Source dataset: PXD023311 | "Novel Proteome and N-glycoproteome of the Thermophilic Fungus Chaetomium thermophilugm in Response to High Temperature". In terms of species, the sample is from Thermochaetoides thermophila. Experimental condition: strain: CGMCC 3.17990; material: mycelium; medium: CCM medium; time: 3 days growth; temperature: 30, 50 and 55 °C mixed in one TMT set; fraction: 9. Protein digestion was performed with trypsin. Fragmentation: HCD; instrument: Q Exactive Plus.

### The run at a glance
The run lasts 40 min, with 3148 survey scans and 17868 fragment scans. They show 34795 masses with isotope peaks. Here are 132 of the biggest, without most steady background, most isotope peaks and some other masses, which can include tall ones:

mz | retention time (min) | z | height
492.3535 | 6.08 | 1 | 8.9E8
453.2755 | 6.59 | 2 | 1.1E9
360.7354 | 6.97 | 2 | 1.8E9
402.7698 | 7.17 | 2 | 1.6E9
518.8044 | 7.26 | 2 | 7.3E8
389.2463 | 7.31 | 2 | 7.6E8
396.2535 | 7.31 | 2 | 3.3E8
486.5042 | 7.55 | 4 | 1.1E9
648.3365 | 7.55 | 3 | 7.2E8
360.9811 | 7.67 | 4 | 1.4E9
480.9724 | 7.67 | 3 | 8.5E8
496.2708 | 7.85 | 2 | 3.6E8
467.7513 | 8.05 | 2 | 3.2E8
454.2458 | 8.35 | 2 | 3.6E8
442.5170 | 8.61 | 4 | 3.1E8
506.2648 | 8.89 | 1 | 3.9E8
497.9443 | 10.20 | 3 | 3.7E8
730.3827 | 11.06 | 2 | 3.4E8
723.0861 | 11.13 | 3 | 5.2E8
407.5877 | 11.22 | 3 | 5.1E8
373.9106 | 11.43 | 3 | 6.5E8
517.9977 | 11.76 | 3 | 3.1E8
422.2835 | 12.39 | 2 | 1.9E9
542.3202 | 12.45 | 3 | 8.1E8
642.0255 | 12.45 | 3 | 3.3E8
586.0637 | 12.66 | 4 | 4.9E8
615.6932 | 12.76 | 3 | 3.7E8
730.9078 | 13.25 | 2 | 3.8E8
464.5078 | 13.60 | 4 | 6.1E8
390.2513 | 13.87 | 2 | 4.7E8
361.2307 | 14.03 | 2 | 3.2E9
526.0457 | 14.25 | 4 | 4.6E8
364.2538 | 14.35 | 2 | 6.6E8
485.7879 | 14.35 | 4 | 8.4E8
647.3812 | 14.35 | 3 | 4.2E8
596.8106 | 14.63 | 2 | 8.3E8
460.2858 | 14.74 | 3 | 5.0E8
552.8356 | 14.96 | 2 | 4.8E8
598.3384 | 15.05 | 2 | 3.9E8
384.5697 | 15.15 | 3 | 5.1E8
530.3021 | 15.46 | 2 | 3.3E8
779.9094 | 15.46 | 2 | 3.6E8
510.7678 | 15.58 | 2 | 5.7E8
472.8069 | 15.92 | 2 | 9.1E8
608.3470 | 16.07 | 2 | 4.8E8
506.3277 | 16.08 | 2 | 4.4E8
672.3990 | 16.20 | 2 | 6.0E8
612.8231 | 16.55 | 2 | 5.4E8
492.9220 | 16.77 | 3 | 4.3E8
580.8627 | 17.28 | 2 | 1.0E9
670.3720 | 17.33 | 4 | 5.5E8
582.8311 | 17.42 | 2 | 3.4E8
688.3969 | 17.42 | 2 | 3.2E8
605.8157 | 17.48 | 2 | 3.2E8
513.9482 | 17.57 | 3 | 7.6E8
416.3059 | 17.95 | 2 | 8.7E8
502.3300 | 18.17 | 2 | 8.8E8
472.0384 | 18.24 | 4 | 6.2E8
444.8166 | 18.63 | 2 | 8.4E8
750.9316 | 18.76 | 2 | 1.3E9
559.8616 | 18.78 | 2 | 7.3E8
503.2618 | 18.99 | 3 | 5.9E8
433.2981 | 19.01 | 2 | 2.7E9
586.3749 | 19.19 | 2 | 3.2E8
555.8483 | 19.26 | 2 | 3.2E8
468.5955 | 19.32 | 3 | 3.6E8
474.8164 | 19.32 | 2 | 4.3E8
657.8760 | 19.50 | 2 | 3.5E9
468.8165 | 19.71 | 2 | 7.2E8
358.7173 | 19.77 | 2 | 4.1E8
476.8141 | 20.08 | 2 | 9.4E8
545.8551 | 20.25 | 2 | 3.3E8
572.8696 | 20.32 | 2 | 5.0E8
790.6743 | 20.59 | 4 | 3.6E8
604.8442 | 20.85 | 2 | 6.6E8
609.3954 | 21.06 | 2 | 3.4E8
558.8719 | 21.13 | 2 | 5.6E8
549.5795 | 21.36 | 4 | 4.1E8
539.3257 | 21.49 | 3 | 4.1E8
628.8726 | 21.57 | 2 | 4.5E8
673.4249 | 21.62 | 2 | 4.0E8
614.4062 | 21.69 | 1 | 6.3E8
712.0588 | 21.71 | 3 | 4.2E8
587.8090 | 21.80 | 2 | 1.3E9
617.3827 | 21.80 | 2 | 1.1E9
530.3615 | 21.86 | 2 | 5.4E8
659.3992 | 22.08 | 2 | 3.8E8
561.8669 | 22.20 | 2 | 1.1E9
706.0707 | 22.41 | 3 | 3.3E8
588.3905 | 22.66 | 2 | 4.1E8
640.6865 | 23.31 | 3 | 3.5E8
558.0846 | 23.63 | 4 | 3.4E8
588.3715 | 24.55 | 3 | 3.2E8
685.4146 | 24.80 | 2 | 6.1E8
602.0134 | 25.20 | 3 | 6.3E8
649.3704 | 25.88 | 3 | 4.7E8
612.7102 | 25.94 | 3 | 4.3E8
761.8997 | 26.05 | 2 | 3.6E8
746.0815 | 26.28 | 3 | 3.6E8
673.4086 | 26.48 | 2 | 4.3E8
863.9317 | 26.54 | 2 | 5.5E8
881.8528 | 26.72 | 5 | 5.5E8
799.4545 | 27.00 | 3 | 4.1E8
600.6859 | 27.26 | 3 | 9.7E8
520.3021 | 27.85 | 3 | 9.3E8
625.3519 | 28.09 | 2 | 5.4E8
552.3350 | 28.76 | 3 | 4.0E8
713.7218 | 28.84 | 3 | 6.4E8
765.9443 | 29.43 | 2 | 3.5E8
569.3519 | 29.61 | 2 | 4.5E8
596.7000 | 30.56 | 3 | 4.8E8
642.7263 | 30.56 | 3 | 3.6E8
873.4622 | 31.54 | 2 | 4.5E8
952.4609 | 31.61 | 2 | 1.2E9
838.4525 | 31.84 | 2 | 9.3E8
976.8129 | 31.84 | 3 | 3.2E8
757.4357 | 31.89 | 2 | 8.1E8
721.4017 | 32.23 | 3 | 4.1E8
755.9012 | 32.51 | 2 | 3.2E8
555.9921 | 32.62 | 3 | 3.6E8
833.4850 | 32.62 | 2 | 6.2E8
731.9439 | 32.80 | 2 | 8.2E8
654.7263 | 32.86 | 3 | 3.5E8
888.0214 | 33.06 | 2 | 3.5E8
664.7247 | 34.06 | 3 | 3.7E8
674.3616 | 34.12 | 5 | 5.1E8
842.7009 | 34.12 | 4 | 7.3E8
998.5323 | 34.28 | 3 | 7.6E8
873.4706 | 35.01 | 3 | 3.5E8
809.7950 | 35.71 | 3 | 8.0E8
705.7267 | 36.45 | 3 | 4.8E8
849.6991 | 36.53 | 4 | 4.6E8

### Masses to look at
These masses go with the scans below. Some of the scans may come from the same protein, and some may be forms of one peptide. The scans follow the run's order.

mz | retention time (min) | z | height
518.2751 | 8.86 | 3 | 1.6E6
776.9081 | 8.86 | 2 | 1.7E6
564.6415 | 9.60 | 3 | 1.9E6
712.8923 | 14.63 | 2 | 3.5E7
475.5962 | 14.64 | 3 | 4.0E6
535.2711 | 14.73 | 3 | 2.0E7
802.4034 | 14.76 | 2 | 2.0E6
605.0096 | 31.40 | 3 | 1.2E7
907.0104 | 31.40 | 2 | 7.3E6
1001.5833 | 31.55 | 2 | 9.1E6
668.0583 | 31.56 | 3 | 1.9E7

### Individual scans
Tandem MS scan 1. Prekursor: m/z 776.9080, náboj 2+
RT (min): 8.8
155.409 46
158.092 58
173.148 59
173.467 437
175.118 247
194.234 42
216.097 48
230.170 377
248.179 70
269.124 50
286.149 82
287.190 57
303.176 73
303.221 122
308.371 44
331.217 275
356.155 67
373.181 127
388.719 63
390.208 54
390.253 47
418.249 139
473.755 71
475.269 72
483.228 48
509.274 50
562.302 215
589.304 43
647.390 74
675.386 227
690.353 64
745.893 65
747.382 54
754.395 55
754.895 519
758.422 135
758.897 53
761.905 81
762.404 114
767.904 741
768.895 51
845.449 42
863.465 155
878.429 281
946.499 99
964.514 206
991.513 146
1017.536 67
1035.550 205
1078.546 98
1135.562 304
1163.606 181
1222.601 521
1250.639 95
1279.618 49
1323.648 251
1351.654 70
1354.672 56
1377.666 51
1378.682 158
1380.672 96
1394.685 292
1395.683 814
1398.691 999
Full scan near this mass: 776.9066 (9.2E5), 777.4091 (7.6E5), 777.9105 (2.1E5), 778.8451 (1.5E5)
Peaks accounted for: 175.118: y1 +R | 303.176: y2 +Q | 390.208: y3 +S | 589.304: y5 +AQ | 690.353: y6 +T | 878.429: y8 +TS | 991.513: y9 +I | 1078.546: y10 +S | 1135.562: y11 +G | 1222.601: y12 +S | 331.217: b1 +[TMT6plex]-T | 418.249: b2 +S | 475.269: b3 +G | 562.302: b4 +S | 675.386: b5 +I | 863.465: b7 +TS | 964.514: b8 +T | 1035.550: b9 +A | 1163.606: b10 +Q | 1250.639: b11 +S | 158.092: y1-NH3 | 286.149: y2-NH3 | 373.181: y3-NH3 | 758.422: b6-H2O | 845.449: b7-H2O | 946.499: b8-H2O | 1017.536: b9-H2O | 303.221: a1 | 390.253: a2 | 647.390: a5 | 767.904: precursor-H2O++ | 216.097: int QS | 230.170: tag ion
Best match: [TMT6plex]-TSGSITSTAQSQR
ID confidence: 99%
Also possible: none
Protein: Uncharacterized protein (CTHT_0050870, G0SD55, Chaetomium thermophilum)

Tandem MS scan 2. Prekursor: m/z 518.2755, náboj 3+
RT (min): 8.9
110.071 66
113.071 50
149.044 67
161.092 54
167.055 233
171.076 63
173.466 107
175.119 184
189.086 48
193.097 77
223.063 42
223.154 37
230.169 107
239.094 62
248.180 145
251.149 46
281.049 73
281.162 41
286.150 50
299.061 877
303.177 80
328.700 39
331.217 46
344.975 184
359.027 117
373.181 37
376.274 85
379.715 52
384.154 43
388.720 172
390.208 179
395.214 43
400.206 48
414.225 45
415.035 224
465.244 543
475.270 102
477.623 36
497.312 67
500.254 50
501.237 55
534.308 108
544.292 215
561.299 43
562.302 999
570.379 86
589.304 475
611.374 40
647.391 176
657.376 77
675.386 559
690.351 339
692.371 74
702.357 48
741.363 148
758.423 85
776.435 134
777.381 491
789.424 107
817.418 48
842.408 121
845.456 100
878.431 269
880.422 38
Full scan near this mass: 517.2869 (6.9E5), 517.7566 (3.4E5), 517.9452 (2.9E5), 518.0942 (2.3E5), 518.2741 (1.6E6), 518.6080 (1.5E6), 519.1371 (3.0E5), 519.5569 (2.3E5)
Same neutral mass as scan 1, at another charge and at about the same time. Shared peaks include that scan's b4, b5, y1, y2, y3, y5, y6 and y8.
Peaks accounted for: 175.119: y1 +R | 303.177: y2 +Q | 390.208: y3 +S | 589.304: y5 +AQ | 690.351: y6 +T | 777.381: y7 +S | 878.431: y8 +T | 331.217: b1 +[TMT6plex]-T | 475.270: b3 +SG | 562.302: b4 +S | 675.386: b5 +I | 776.435: b6 +T | 286.150: y2-NH3 | 373.181: y3-NH3 | 500.254: y4-H2O | 501.237: y4-NH3 | 544.292: b4-H2O | 657.376: b5-H2O | 758.423: b6-H2O | 845.456: b7-H2O | 534.308: a4 | 647.391: a5 | 161.092: int TS-CO | 171.076: int TS-H2O | 189.086: int TS | 230.169: tag ion
Best match: [TMT6plex]-TSGSITSTAQSQR
ID confidence: 99%
Also possible: none
Protein: Uncharacterized protein (CTHT_0050870, G0SD55, Chaetomium thermophilum)

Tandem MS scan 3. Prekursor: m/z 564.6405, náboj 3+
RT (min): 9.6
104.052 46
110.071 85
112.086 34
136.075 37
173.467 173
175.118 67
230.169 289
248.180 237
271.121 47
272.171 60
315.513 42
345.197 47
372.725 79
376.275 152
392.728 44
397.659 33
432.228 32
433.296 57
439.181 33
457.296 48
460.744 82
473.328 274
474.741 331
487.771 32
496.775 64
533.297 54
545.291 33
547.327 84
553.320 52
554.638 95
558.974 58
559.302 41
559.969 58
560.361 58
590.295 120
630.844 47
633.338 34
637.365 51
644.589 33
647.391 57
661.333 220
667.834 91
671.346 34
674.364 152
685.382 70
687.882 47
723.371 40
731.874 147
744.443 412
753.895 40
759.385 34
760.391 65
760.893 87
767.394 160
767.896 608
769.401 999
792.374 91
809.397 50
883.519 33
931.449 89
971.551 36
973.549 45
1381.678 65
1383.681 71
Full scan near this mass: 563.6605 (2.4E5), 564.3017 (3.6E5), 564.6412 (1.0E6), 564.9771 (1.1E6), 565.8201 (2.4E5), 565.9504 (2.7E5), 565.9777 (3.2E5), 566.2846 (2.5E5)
Peaks accounted for: 376.275: y1 +K[TMT6plex] | 473.328: y2 +P | 560.361: y3 +S | 647.391: y4 +S | 744.443: y5 +P | 372.725: y5++ | 630.844: y10++ | 674.364: y11++ +S | 345.197: b1 +[TMT6plex]-D | 432.228: b2 +S | 590.295: b4 +SA | 661.333: b5 +A | 792.374: b6 +M | 474.741: b7++ +R | 272.171: y3-NH3++ | 883.519: y6-NH3 | 931.449: b7-NH3 | 633.338: a5 | 104.052: immonium M | 112.086: immonium R-NH3 | 230.169: tag ion
Best match: [TMT6plex]-DSSAAMRPSSPK[TMT6plex]
ID confidence: 99%
Also possible: none
Protein: Uncharacterized protein (CTHT_0050870, G0SD55, Chaetomium thermophilum)

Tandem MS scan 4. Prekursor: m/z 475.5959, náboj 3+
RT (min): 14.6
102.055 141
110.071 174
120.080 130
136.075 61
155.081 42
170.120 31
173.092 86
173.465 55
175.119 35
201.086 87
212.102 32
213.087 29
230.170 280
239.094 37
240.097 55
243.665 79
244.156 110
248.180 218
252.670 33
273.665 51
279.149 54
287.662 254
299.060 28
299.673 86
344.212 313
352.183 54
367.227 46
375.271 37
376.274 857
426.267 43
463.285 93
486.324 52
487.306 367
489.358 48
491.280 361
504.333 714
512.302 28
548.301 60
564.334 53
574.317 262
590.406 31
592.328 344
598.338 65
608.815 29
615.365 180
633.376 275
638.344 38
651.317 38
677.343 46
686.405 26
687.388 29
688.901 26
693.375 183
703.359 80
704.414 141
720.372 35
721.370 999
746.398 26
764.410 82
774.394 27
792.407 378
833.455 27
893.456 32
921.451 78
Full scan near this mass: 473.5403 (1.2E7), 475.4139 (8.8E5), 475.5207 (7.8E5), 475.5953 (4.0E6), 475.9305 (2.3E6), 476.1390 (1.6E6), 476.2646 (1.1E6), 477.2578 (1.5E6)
Peaks accounted for: 376.274: y1 +K[TMT6plex] | 504.333: y2 +Q | 252.670: y2++ | 633.376: y3 +E | 704.414: y4 +A | 833.455: y5 +E | 344.212: b1 +[TMT6plex]-N | 491.280: b2 +F | 592.328: b3 +T | 721.370: b4 +E | 792.407: b5 +A | 921.451: b6 +E | 486.324: y2-H2O | 487.306: y2-NH3 | 244.156: y2-NH3++ | 615.365: y3-H2O | 686.405: y4-H2O | 687.388: y4-NH3 | 574.317: b3-H2O | 703.359: b4-H2O | 774.394: b5-H2O | 463.285: a2 | 564.334: a3 | 693.375: a4 | 764.410: a5 | 893.456: a6 | 173.092: int EA-CO | 201.086: int EA | 102.055: immonium E | 120.080: immonium F | 230.170: tag ion
Best match: [TMT6plex]-NFTEAEQK[TMT6plex]
ID confidence: 99%
Also possible: none
Protein: Fatty acid synthase subunit alpha (CTHT_0037740, G0S866, Chaetomium thermophilum)

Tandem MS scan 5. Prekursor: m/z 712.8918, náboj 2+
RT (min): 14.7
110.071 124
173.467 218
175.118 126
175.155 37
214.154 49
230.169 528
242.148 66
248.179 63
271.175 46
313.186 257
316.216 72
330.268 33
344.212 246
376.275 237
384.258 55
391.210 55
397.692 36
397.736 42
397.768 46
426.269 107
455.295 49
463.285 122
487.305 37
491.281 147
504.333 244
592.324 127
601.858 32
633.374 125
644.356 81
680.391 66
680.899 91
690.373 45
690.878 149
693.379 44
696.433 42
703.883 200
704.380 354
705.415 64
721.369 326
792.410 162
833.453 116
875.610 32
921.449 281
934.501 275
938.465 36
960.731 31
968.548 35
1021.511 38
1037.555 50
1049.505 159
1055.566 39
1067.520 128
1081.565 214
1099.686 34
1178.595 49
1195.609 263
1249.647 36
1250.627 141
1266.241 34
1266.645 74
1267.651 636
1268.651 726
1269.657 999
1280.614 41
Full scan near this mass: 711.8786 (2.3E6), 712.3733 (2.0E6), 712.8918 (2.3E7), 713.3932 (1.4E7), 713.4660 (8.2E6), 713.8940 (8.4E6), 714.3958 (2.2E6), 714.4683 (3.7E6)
Same neutral mass as scan 4, in a different charge state and at about the same time. Shared peaks include that scan's b3, b4, b5, b6, y1, y2, y3 and y5.
Peaks accounted for: 376.275: y1 +K[TMT6plex] | 504.333: y2 +Q | 633.374: y3 +E | 833.453: y5 +EA | 934.501: y6 +T | 1081.565: y7 +F | 344.212: b1 +[TMT6plex]-N | 491.281: b2 +F | 592.324: b3 +T | 721.369: b4 +E | 792.410: b5 +A | 921.449: b6 +E | 1049.505: b7 +Q | 487.305: y2-NH3 | 316.216: a1 | 463.285: a2 | 693.379: a4 | 1021.511: a7 | 703.883: precursor-H2O++ | 704.380: precursor-NH3++ | 230.169: tag ion
Best match: [TMT6plex]-NFTEAEQK[TMT6plex]
ID confidence: 99%
Also possible: none
Protein: Fatty acid synthase subunit alpha (CTHT_0037740, G0S866, Chaetomium thermophilum)

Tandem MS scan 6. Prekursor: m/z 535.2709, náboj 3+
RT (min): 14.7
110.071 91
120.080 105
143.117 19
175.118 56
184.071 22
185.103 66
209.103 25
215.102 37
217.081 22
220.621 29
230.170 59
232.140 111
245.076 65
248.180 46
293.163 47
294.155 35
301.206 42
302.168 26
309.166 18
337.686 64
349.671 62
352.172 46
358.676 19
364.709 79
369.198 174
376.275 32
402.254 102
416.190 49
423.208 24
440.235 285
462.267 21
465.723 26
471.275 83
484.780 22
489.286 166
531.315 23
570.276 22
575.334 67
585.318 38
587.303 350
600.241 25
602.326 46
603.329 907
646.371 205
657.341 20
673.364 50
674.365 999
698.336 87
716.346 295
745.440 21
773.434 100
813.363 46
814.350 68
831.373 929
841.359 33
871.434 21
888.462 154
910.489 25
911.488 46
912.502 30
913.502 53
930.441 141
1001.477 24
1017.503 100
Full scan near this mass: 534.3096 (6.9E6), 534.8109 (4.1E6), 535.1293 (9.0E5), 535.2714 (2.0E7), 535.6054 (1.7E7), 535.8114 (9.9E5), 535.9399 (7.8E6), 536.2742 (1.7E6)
Peaks accounted for: 175.118: y1 +R | 232.140: y2 +G | 369.198: y3 +H | 185.103: y3++ | 440.235: y4 +A | 220.621: y4++ | 587.303: y5 +F | 294.155: y5++ | 716.346: y6 +E | 358.676: y6++ | 831.373: y7 +D | 416.190: y7++ | 930.441: y8 +V | 465.723: y8++ | 1001.477: y9 +A | 301.206: b1 +[TMT6plex]-A | 402.254: b2 +T | 489.286: b3 +S | 603.329: b4 +N | 674.365: b5 +A | 773.434: b6 +V | 888.462: b7 +D | 1017.503: b8 +E | 352.172: y3-NH3 | 423.208: y4-NH3 | 570.276: y5-NH3 | 698.336: y6-H2O | 349.671: y6-H2O++ | 813.363: y7-H2O | 814.350: y7-NH3 | 471.275: b3-H2O | 585.318: b4-H2O | 657.341: b5-NH3 | 871.434: b7-NH3 | 575.334: a4 | 646.371: a5 | 745.440: a6 | 209.103: int AH | 215.102: int VD | 217.081: int DE-CO | 245.076: int DE | 110.071: immonium H | 120.080: immonium F | 230.170: tag ion
Best match: [TMT6plex]-ATSNAVDEFAHGR
ID confidence: 99%
Also possible: none
Protein: Fatty acid synthase subunit alpha (CTHT_0037740, G0S866, Chaetomium thermophilum)

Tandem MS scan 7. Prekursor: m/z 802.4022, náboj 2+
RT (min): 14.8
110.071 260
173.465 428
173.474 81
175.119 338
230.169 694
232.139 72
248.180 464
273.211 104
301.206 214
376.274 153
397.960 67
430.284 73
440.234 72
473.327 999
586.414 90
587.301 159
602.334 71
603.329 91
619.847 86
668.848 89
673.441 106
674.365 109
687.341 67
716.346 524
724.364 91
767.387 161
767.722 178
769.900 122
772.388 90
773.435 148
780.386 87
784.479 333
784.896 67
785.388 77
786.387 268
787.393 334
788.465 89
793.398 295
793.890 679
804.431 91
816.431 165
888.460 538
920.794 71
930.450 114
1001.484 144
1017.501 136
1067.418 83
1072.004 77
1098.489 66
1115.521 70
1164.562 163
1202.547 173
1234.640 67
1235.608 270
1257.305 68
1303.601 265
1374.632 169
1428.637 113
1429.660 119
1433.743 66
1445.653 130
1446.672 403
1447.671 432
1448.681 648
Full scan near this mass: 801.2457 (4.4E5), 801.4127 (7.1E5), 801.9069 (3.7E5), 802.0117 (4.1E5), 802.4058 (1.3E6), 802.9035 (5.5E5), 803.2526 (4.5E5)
Same neutral mass as scan 6, in a different charge state and at about the same time. Recurring here: that scan's b8, y1, y2, y4, y5, y6, y8 and y9.
Peaks accounted for: 175.119: y1 +R | 232.139: y2 +G | 440.234: y4 +AH | 587.301: y5 +F | 716.346: y6 +E | 930.450: y8 +VD | 1001.484: y9 +A | 1115.521: y10 +N | 1202.547: y11 +S | 1303.601: y12 +T | 301.206: b1 +[TMT6plex]-A | 603.329: b4 +TSN | 674.365: b5 +A | 773.435: b6 +V | 888.460: b7 +D | 1017.501: b8 +E | 1164.562: b9 +F | 1235.608: b10 +A | 1098.489: y10-NH3 | 273.211: a1 | 793.398: precursor-H2O++ | 793.890: precursor-NH3++ | 110.071: immonium H | 230.169: tag ion
Best match: [TMT6plex]-ATSNAVDEFAHGR
ID confidence: 99%
Also possible: none
Protein: Fatty acid synthase subunit alpha (CTHT_0037740, G0S866, Chaetomium thermophilum)

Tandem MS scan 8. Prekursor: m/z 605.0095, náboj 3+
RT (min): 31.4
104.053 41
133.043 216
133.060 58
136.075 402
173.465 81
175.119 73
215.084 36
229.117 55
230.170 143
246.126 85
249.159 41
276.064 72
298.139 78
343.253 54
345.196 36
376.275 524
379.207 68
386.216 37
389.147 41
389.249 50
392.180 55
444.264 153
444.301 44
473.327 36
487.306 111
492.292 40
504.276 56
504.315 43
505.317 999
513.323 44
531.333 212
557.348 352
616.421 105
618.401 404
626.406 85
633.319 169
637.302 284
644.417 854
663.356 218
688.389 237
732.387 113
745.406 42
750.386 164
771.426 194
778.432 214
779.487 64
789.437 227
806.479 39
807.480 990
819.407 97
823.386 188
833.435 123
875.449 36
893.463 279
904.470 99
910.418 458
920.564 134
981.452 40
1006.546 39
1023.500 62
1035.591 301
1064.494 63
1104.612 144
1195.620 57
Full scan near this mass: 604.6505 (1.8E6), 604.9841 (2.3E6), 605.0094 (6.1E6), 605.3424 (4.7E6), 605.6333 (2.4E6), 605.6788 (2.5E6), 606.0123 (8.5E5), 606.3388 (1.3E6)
Peaks accounted for: 376.275: y1 +K[TMT6plex] | 505.317: y2 +E | 618.401: y3 +L | 778.432: y4 +C[Carbamidomethyl] | 893.463: y5 +D | 1006.546: y6 +L | 343.253: b1 +[TMT6plex]-L | 444.301: b2 +T | 531.333: b3 +S | 644.417: b4 +L | 807.480: b5 +Y | 920.564: b6 +L | 1035.591: b7 +D | 1195.620: b8 +C[Carbamidomethyl] | 487.306: y2-H2O | 875.449: y5-H2O | 513.323: b3-H2O | 626.406: b4-H2O | 616.421: a4 | 779.487: a5 | 229.117: int LD | 276.064: int DC[Carbamidomethyl] | 389.147: int LDC[Carbamidomethyl] | 392.180: int YLD | 133.043: immonium C(cam) | 136.075: immonium Y | 230.170: tag ion
Best match: [TMT6plex]-LTSLYLDC[Carbamidomethyl]LEK[TMT6plex]
ID confidence: 99%
Also possible: none
Protein: Fatty acid synthase subunit alpha (CTHT_0037740, G0S866, Chaetomium thermophilum)
Probable second peptide in the scan: [TMT6plex]-DVIMTLSC[Carbamidomethyl]GNLGFR, charge 3, m/z 604.65; its peaks: 175.119: y1 | 379.207: y3 | 444.264: b2 | 492.292: y4 | 557.348: b3 | 663.356: y6 | 688.389: b4 | 789.437: b5 | 823.386: y7 | 910.418: y8 | 1023.500: y9

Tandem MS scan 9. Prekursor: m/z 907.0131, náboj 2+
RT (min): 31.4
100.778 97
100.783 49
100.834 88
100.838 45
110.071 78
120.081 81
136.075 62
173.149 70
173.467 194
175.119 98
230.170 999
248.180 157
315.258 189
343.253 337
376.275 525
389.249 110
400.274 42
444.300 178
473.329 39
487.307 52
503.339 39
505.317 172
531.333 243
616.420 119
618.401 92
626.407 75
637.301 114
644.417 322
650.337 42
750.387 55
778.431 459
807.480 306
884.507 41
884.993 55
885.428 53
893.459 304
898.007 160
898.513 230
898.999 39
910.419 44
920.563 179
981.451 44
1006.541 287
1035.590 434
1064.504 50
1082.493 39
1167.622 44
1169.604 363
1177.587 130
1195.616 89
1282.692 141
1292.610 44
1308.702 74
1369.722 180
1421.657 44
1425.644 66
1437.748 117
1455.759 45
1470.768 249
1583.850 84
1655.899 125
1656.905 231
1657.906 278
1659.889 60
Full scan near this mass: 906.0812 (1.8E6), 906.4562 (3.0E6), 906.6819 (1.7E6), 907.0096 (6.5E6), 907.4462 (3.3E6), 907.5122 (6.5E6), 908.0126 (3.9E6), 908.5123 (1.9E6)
Same neutral mass as scan 8, at another charge and at about the same time. Recurring here: that scan's b7, b8, y1, y2, y3, y4, y5 and y6.
Peaks accounted for: 376.275: y1 +K[TMT6plex] | 505.317: y2 +E | 618.401: y3 +L | 778.431: y4 +C[Carbamidomethyl] | 893.459: y5 +D | 1006.541: y6 +L | 1169.604: y7 +Y | 1282.692: y8 +L | 1369.722: y9 +S | 1470.768: y10 +T | 343.253: b1 +[TMT6plex]-L | 444.300: b2 +T | 531.333: b3 +S | 644.417: b4 +L | 807.480: b5 +Y | 920.563: b6 +L | 1035.590: b7 +D | 1195.616: b8 +C[Carbamidomethyl] | 1308.702: b9 +L | 1437.748: b10 +E | 487.307: y2-H2O | 626.407: b4-H2O | 315.258: a1 | 503.339: a3 | 616.420: a4 | 1167.622: a8 | 898.007: precursor-H2O++ | 136.075: immonium Y | 230.170: tag ion | 898.513: precursor-H2O++ M+1
Best match: [TMT6plex]-LTSLYLDC[Carbamidomethyl]LEK[TMT6plex]
ID confidence: 99%
Also possible: none
Protein: Fatty acid synthase subunit alpha (CTHT_0037740, G0S866, Chaetomium thermophilum)

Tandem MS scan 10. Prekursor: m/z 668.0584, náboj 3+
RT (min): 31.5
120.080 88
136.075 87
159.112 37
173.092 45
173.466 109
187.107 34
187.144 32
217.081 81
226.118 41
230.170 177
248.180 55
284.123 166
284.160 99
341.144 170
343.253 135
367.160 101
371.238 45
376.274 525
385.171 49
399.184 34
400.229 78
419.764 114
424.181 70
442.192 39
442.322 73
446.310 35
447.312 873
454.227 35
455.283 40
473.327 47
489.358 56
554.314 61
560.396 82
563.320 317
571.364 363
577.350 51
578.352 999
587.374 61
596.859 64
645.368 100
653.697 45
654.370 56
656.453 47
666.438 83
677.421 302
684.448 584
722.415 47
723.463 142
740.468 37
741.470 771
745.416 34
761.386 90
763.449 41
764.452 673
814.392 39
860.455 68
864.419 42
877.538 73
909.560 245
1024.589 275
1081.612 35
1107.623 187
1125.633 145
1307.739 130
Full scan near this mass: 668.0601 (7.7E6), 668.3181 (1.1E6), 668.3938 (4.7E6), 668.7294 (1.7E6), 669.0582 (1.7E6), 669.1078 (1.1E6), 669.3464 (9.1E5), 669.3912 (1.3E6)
Peaks accounted for: 376.274: y1 +K[TMT6plex] | 447.312: y2 +A | 578.352: y3 +M | 677.421: y4 +V | 764.452: y5 +S | 877.538: y6 +L | 343.253: b1 +[TMT6plex]-I | 442.322: b2 +V | 571.364: b3 +E | 684.448: b4 +I | 741.470: b5 +G | 909.560: b7 +PA | 1024.589: b8 +D | 1125.633: b9 +T | 666.438: b4-H2O | 723.463: b5-H2O | 1107.623: b9-H2O | 1307.739: b11-H2O | 656.453: a4 | 159.112: int SV-CO | 187.107: int SV | 217.081: int DT | 226.118: int GPA | 284.123: int PAD | 341.144: int GPAD | 385.171: int PADT | 230.170: tag ion
Best match: [TMT6plex]-IVEIGPADTLSVMAK[TMT6plex]
ID confidence: 99%
Also possible: none
Protein: Fatty acid synthase subunit alpha (CTHT_0037740, G0S866, Chaetomium thermophilum)

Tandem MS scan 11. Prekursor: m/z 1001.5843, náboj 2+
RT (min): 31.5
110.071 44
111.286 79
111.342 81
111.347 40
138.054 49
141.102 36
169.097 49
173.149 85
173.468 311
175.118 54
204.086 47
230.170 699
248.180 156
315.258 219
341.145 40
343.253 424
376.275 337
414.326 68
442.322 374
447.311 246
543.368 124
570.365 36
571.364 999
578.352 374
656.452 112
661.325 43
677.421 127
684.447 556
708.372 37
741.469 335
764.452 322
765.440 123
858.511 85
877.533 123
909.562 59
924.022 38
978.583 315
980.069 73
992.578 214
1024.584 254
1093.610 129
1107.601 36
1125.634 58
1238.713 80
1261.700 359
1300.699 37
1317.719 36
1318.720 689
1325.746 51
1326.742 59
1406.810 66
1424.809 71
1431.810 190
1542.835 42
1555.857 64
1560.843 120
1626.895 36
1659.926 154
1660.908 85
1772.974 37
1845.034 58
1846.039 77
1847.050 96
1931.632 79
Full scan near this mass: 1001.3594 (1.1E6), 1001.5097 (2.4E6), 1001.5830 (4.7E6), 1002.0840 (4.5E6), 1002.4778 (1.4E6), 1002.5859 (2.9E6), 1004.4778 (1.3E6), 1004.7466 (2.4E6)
Same neutral mass as scan 10, at another charge and at about the same time. Shared peaks include scan 10's b8, b9, y1, y2, y3, y4, y5 and y6.
Peaks accounted for: 376.275: y1 +K[TMT6plex] | 447.311: y2 +A | 578.352: y3 +M | 677.421: y4 +V | 764.452: y5 +S | 877.533: y6 +L | 978.583: y7 +T | 1093.610: y8 +D | 1261.700: y10 +PA | 1318.720: y11 +G | 1431.810: y12 +I | 1560.843: y13 +E | 1659.926: y14 +V | 343.253: b1 +[TMT6plex]-I | 442.322: b2 +V | 571.364: b3 +E | 684.447: b4 +I | 741.469: b5 +G | 909.562: b7 +PA | 1024.584: b8 +D | 1125.634: b9 +T | 1238.713: b10 +L | 1325.746: b11 +S | 1424.809: b12 +V | 1555.857: b13 +M | 1626.895: b14 +A | 1300.699: y11-H2O | 1542.835: y13-H2O | 1406.810: b12-H2O | 315.258: a1 | 414.326: a2 | 543.368: a3 | 656.452: a4 | 992.578: precursor-H2O++ | 141.102: int PA-CO | 169.097: int PA | 341.145: int GPAD | 230.170: tag ion | 1326.742: b11 M+1
Best match: [TMT6plex]-IVEIGPADTLSVMAK[TMT6plex]
ID confidence: 99%
Also possible: none
Protein: Fatty acid synthase subunit alpha (CTHT_0037740, G0S866, Chaetomium thermophilum)

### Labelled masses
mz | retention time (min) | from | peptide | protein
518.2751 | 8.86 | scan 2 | [TMT6plex]-TSGSITSTAQSQR | Uncharacterized protein (G0SD55)
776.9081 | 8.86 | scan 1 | [TMT6plex]-TSGSITSTAQSQR | Uncharacterized protein (G0SD55)
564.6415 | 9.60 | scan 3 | [TMT6plex]-DSSAAMRPSSPK[TMT6plex] | Uncharacterized protein (G0SD55)
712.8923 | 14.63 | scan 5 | [TMT6plex]-NFTEAEQK[TMT6plex] | Fatty acid synthase subunit alpha (G0S866)
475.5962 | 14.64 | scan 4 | [TMT6plex]-NFTEAEQK[TMT6plex] | Fatty acid synthase subunit alpha (G0S866)
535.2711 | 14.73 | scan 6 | [TMT6plex]-ATSNAVDEFAHGR | Fatty acid synthase subunit alpha (G0S866)
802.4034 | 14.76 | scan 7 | [TMT6plex]-ATSNAVDEFAHGR | Fatty acid synthase subunit alpha (G0S866)
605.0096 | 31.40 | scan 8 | [TMT6plex]-LTSLYLDC[Carbamidomethyl]LEK[TMT6plex] | Fatty acid synthase subunit alpha (G0S866)
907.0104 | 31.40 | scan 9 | [TMT6plex]-LTSLYLDC[Carbamidomethyl]LEK[TMT6plex] | Fatty acid synthase subunit alpha (G0S866)
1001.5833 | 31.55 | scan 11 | [TMT6plex]-IVEIGPADTLSVMAK[TMT6plex] | Fatty acid synthase subunit alpha (G0S866)
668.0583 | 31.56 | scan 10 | [TMT6plex]-IVEIGPADTLSVMAK[TMT6plex] | Fatty acid synthase subunit alpha (G0S866)

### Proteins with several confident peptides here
- Scans 1, 2 and 3: 2 peptides of Uncharacterized protein (CTHT_0050870, G0SD55, Chaetomium thermophilum). These scans cover residues 1267-1278 and 1361-1373 of its 1446 residues.
- Scans 4, 5, 6, 7, 8, 9, 10 and 11: 4 peptides of Fatty acid synthase subunit alpha (CTHT_0037740, G0S866, Chaetomium thermophilum). These scans cover residues 44-58, 627-637, 1318-1330 and 1766-1773 of its 1865 residues.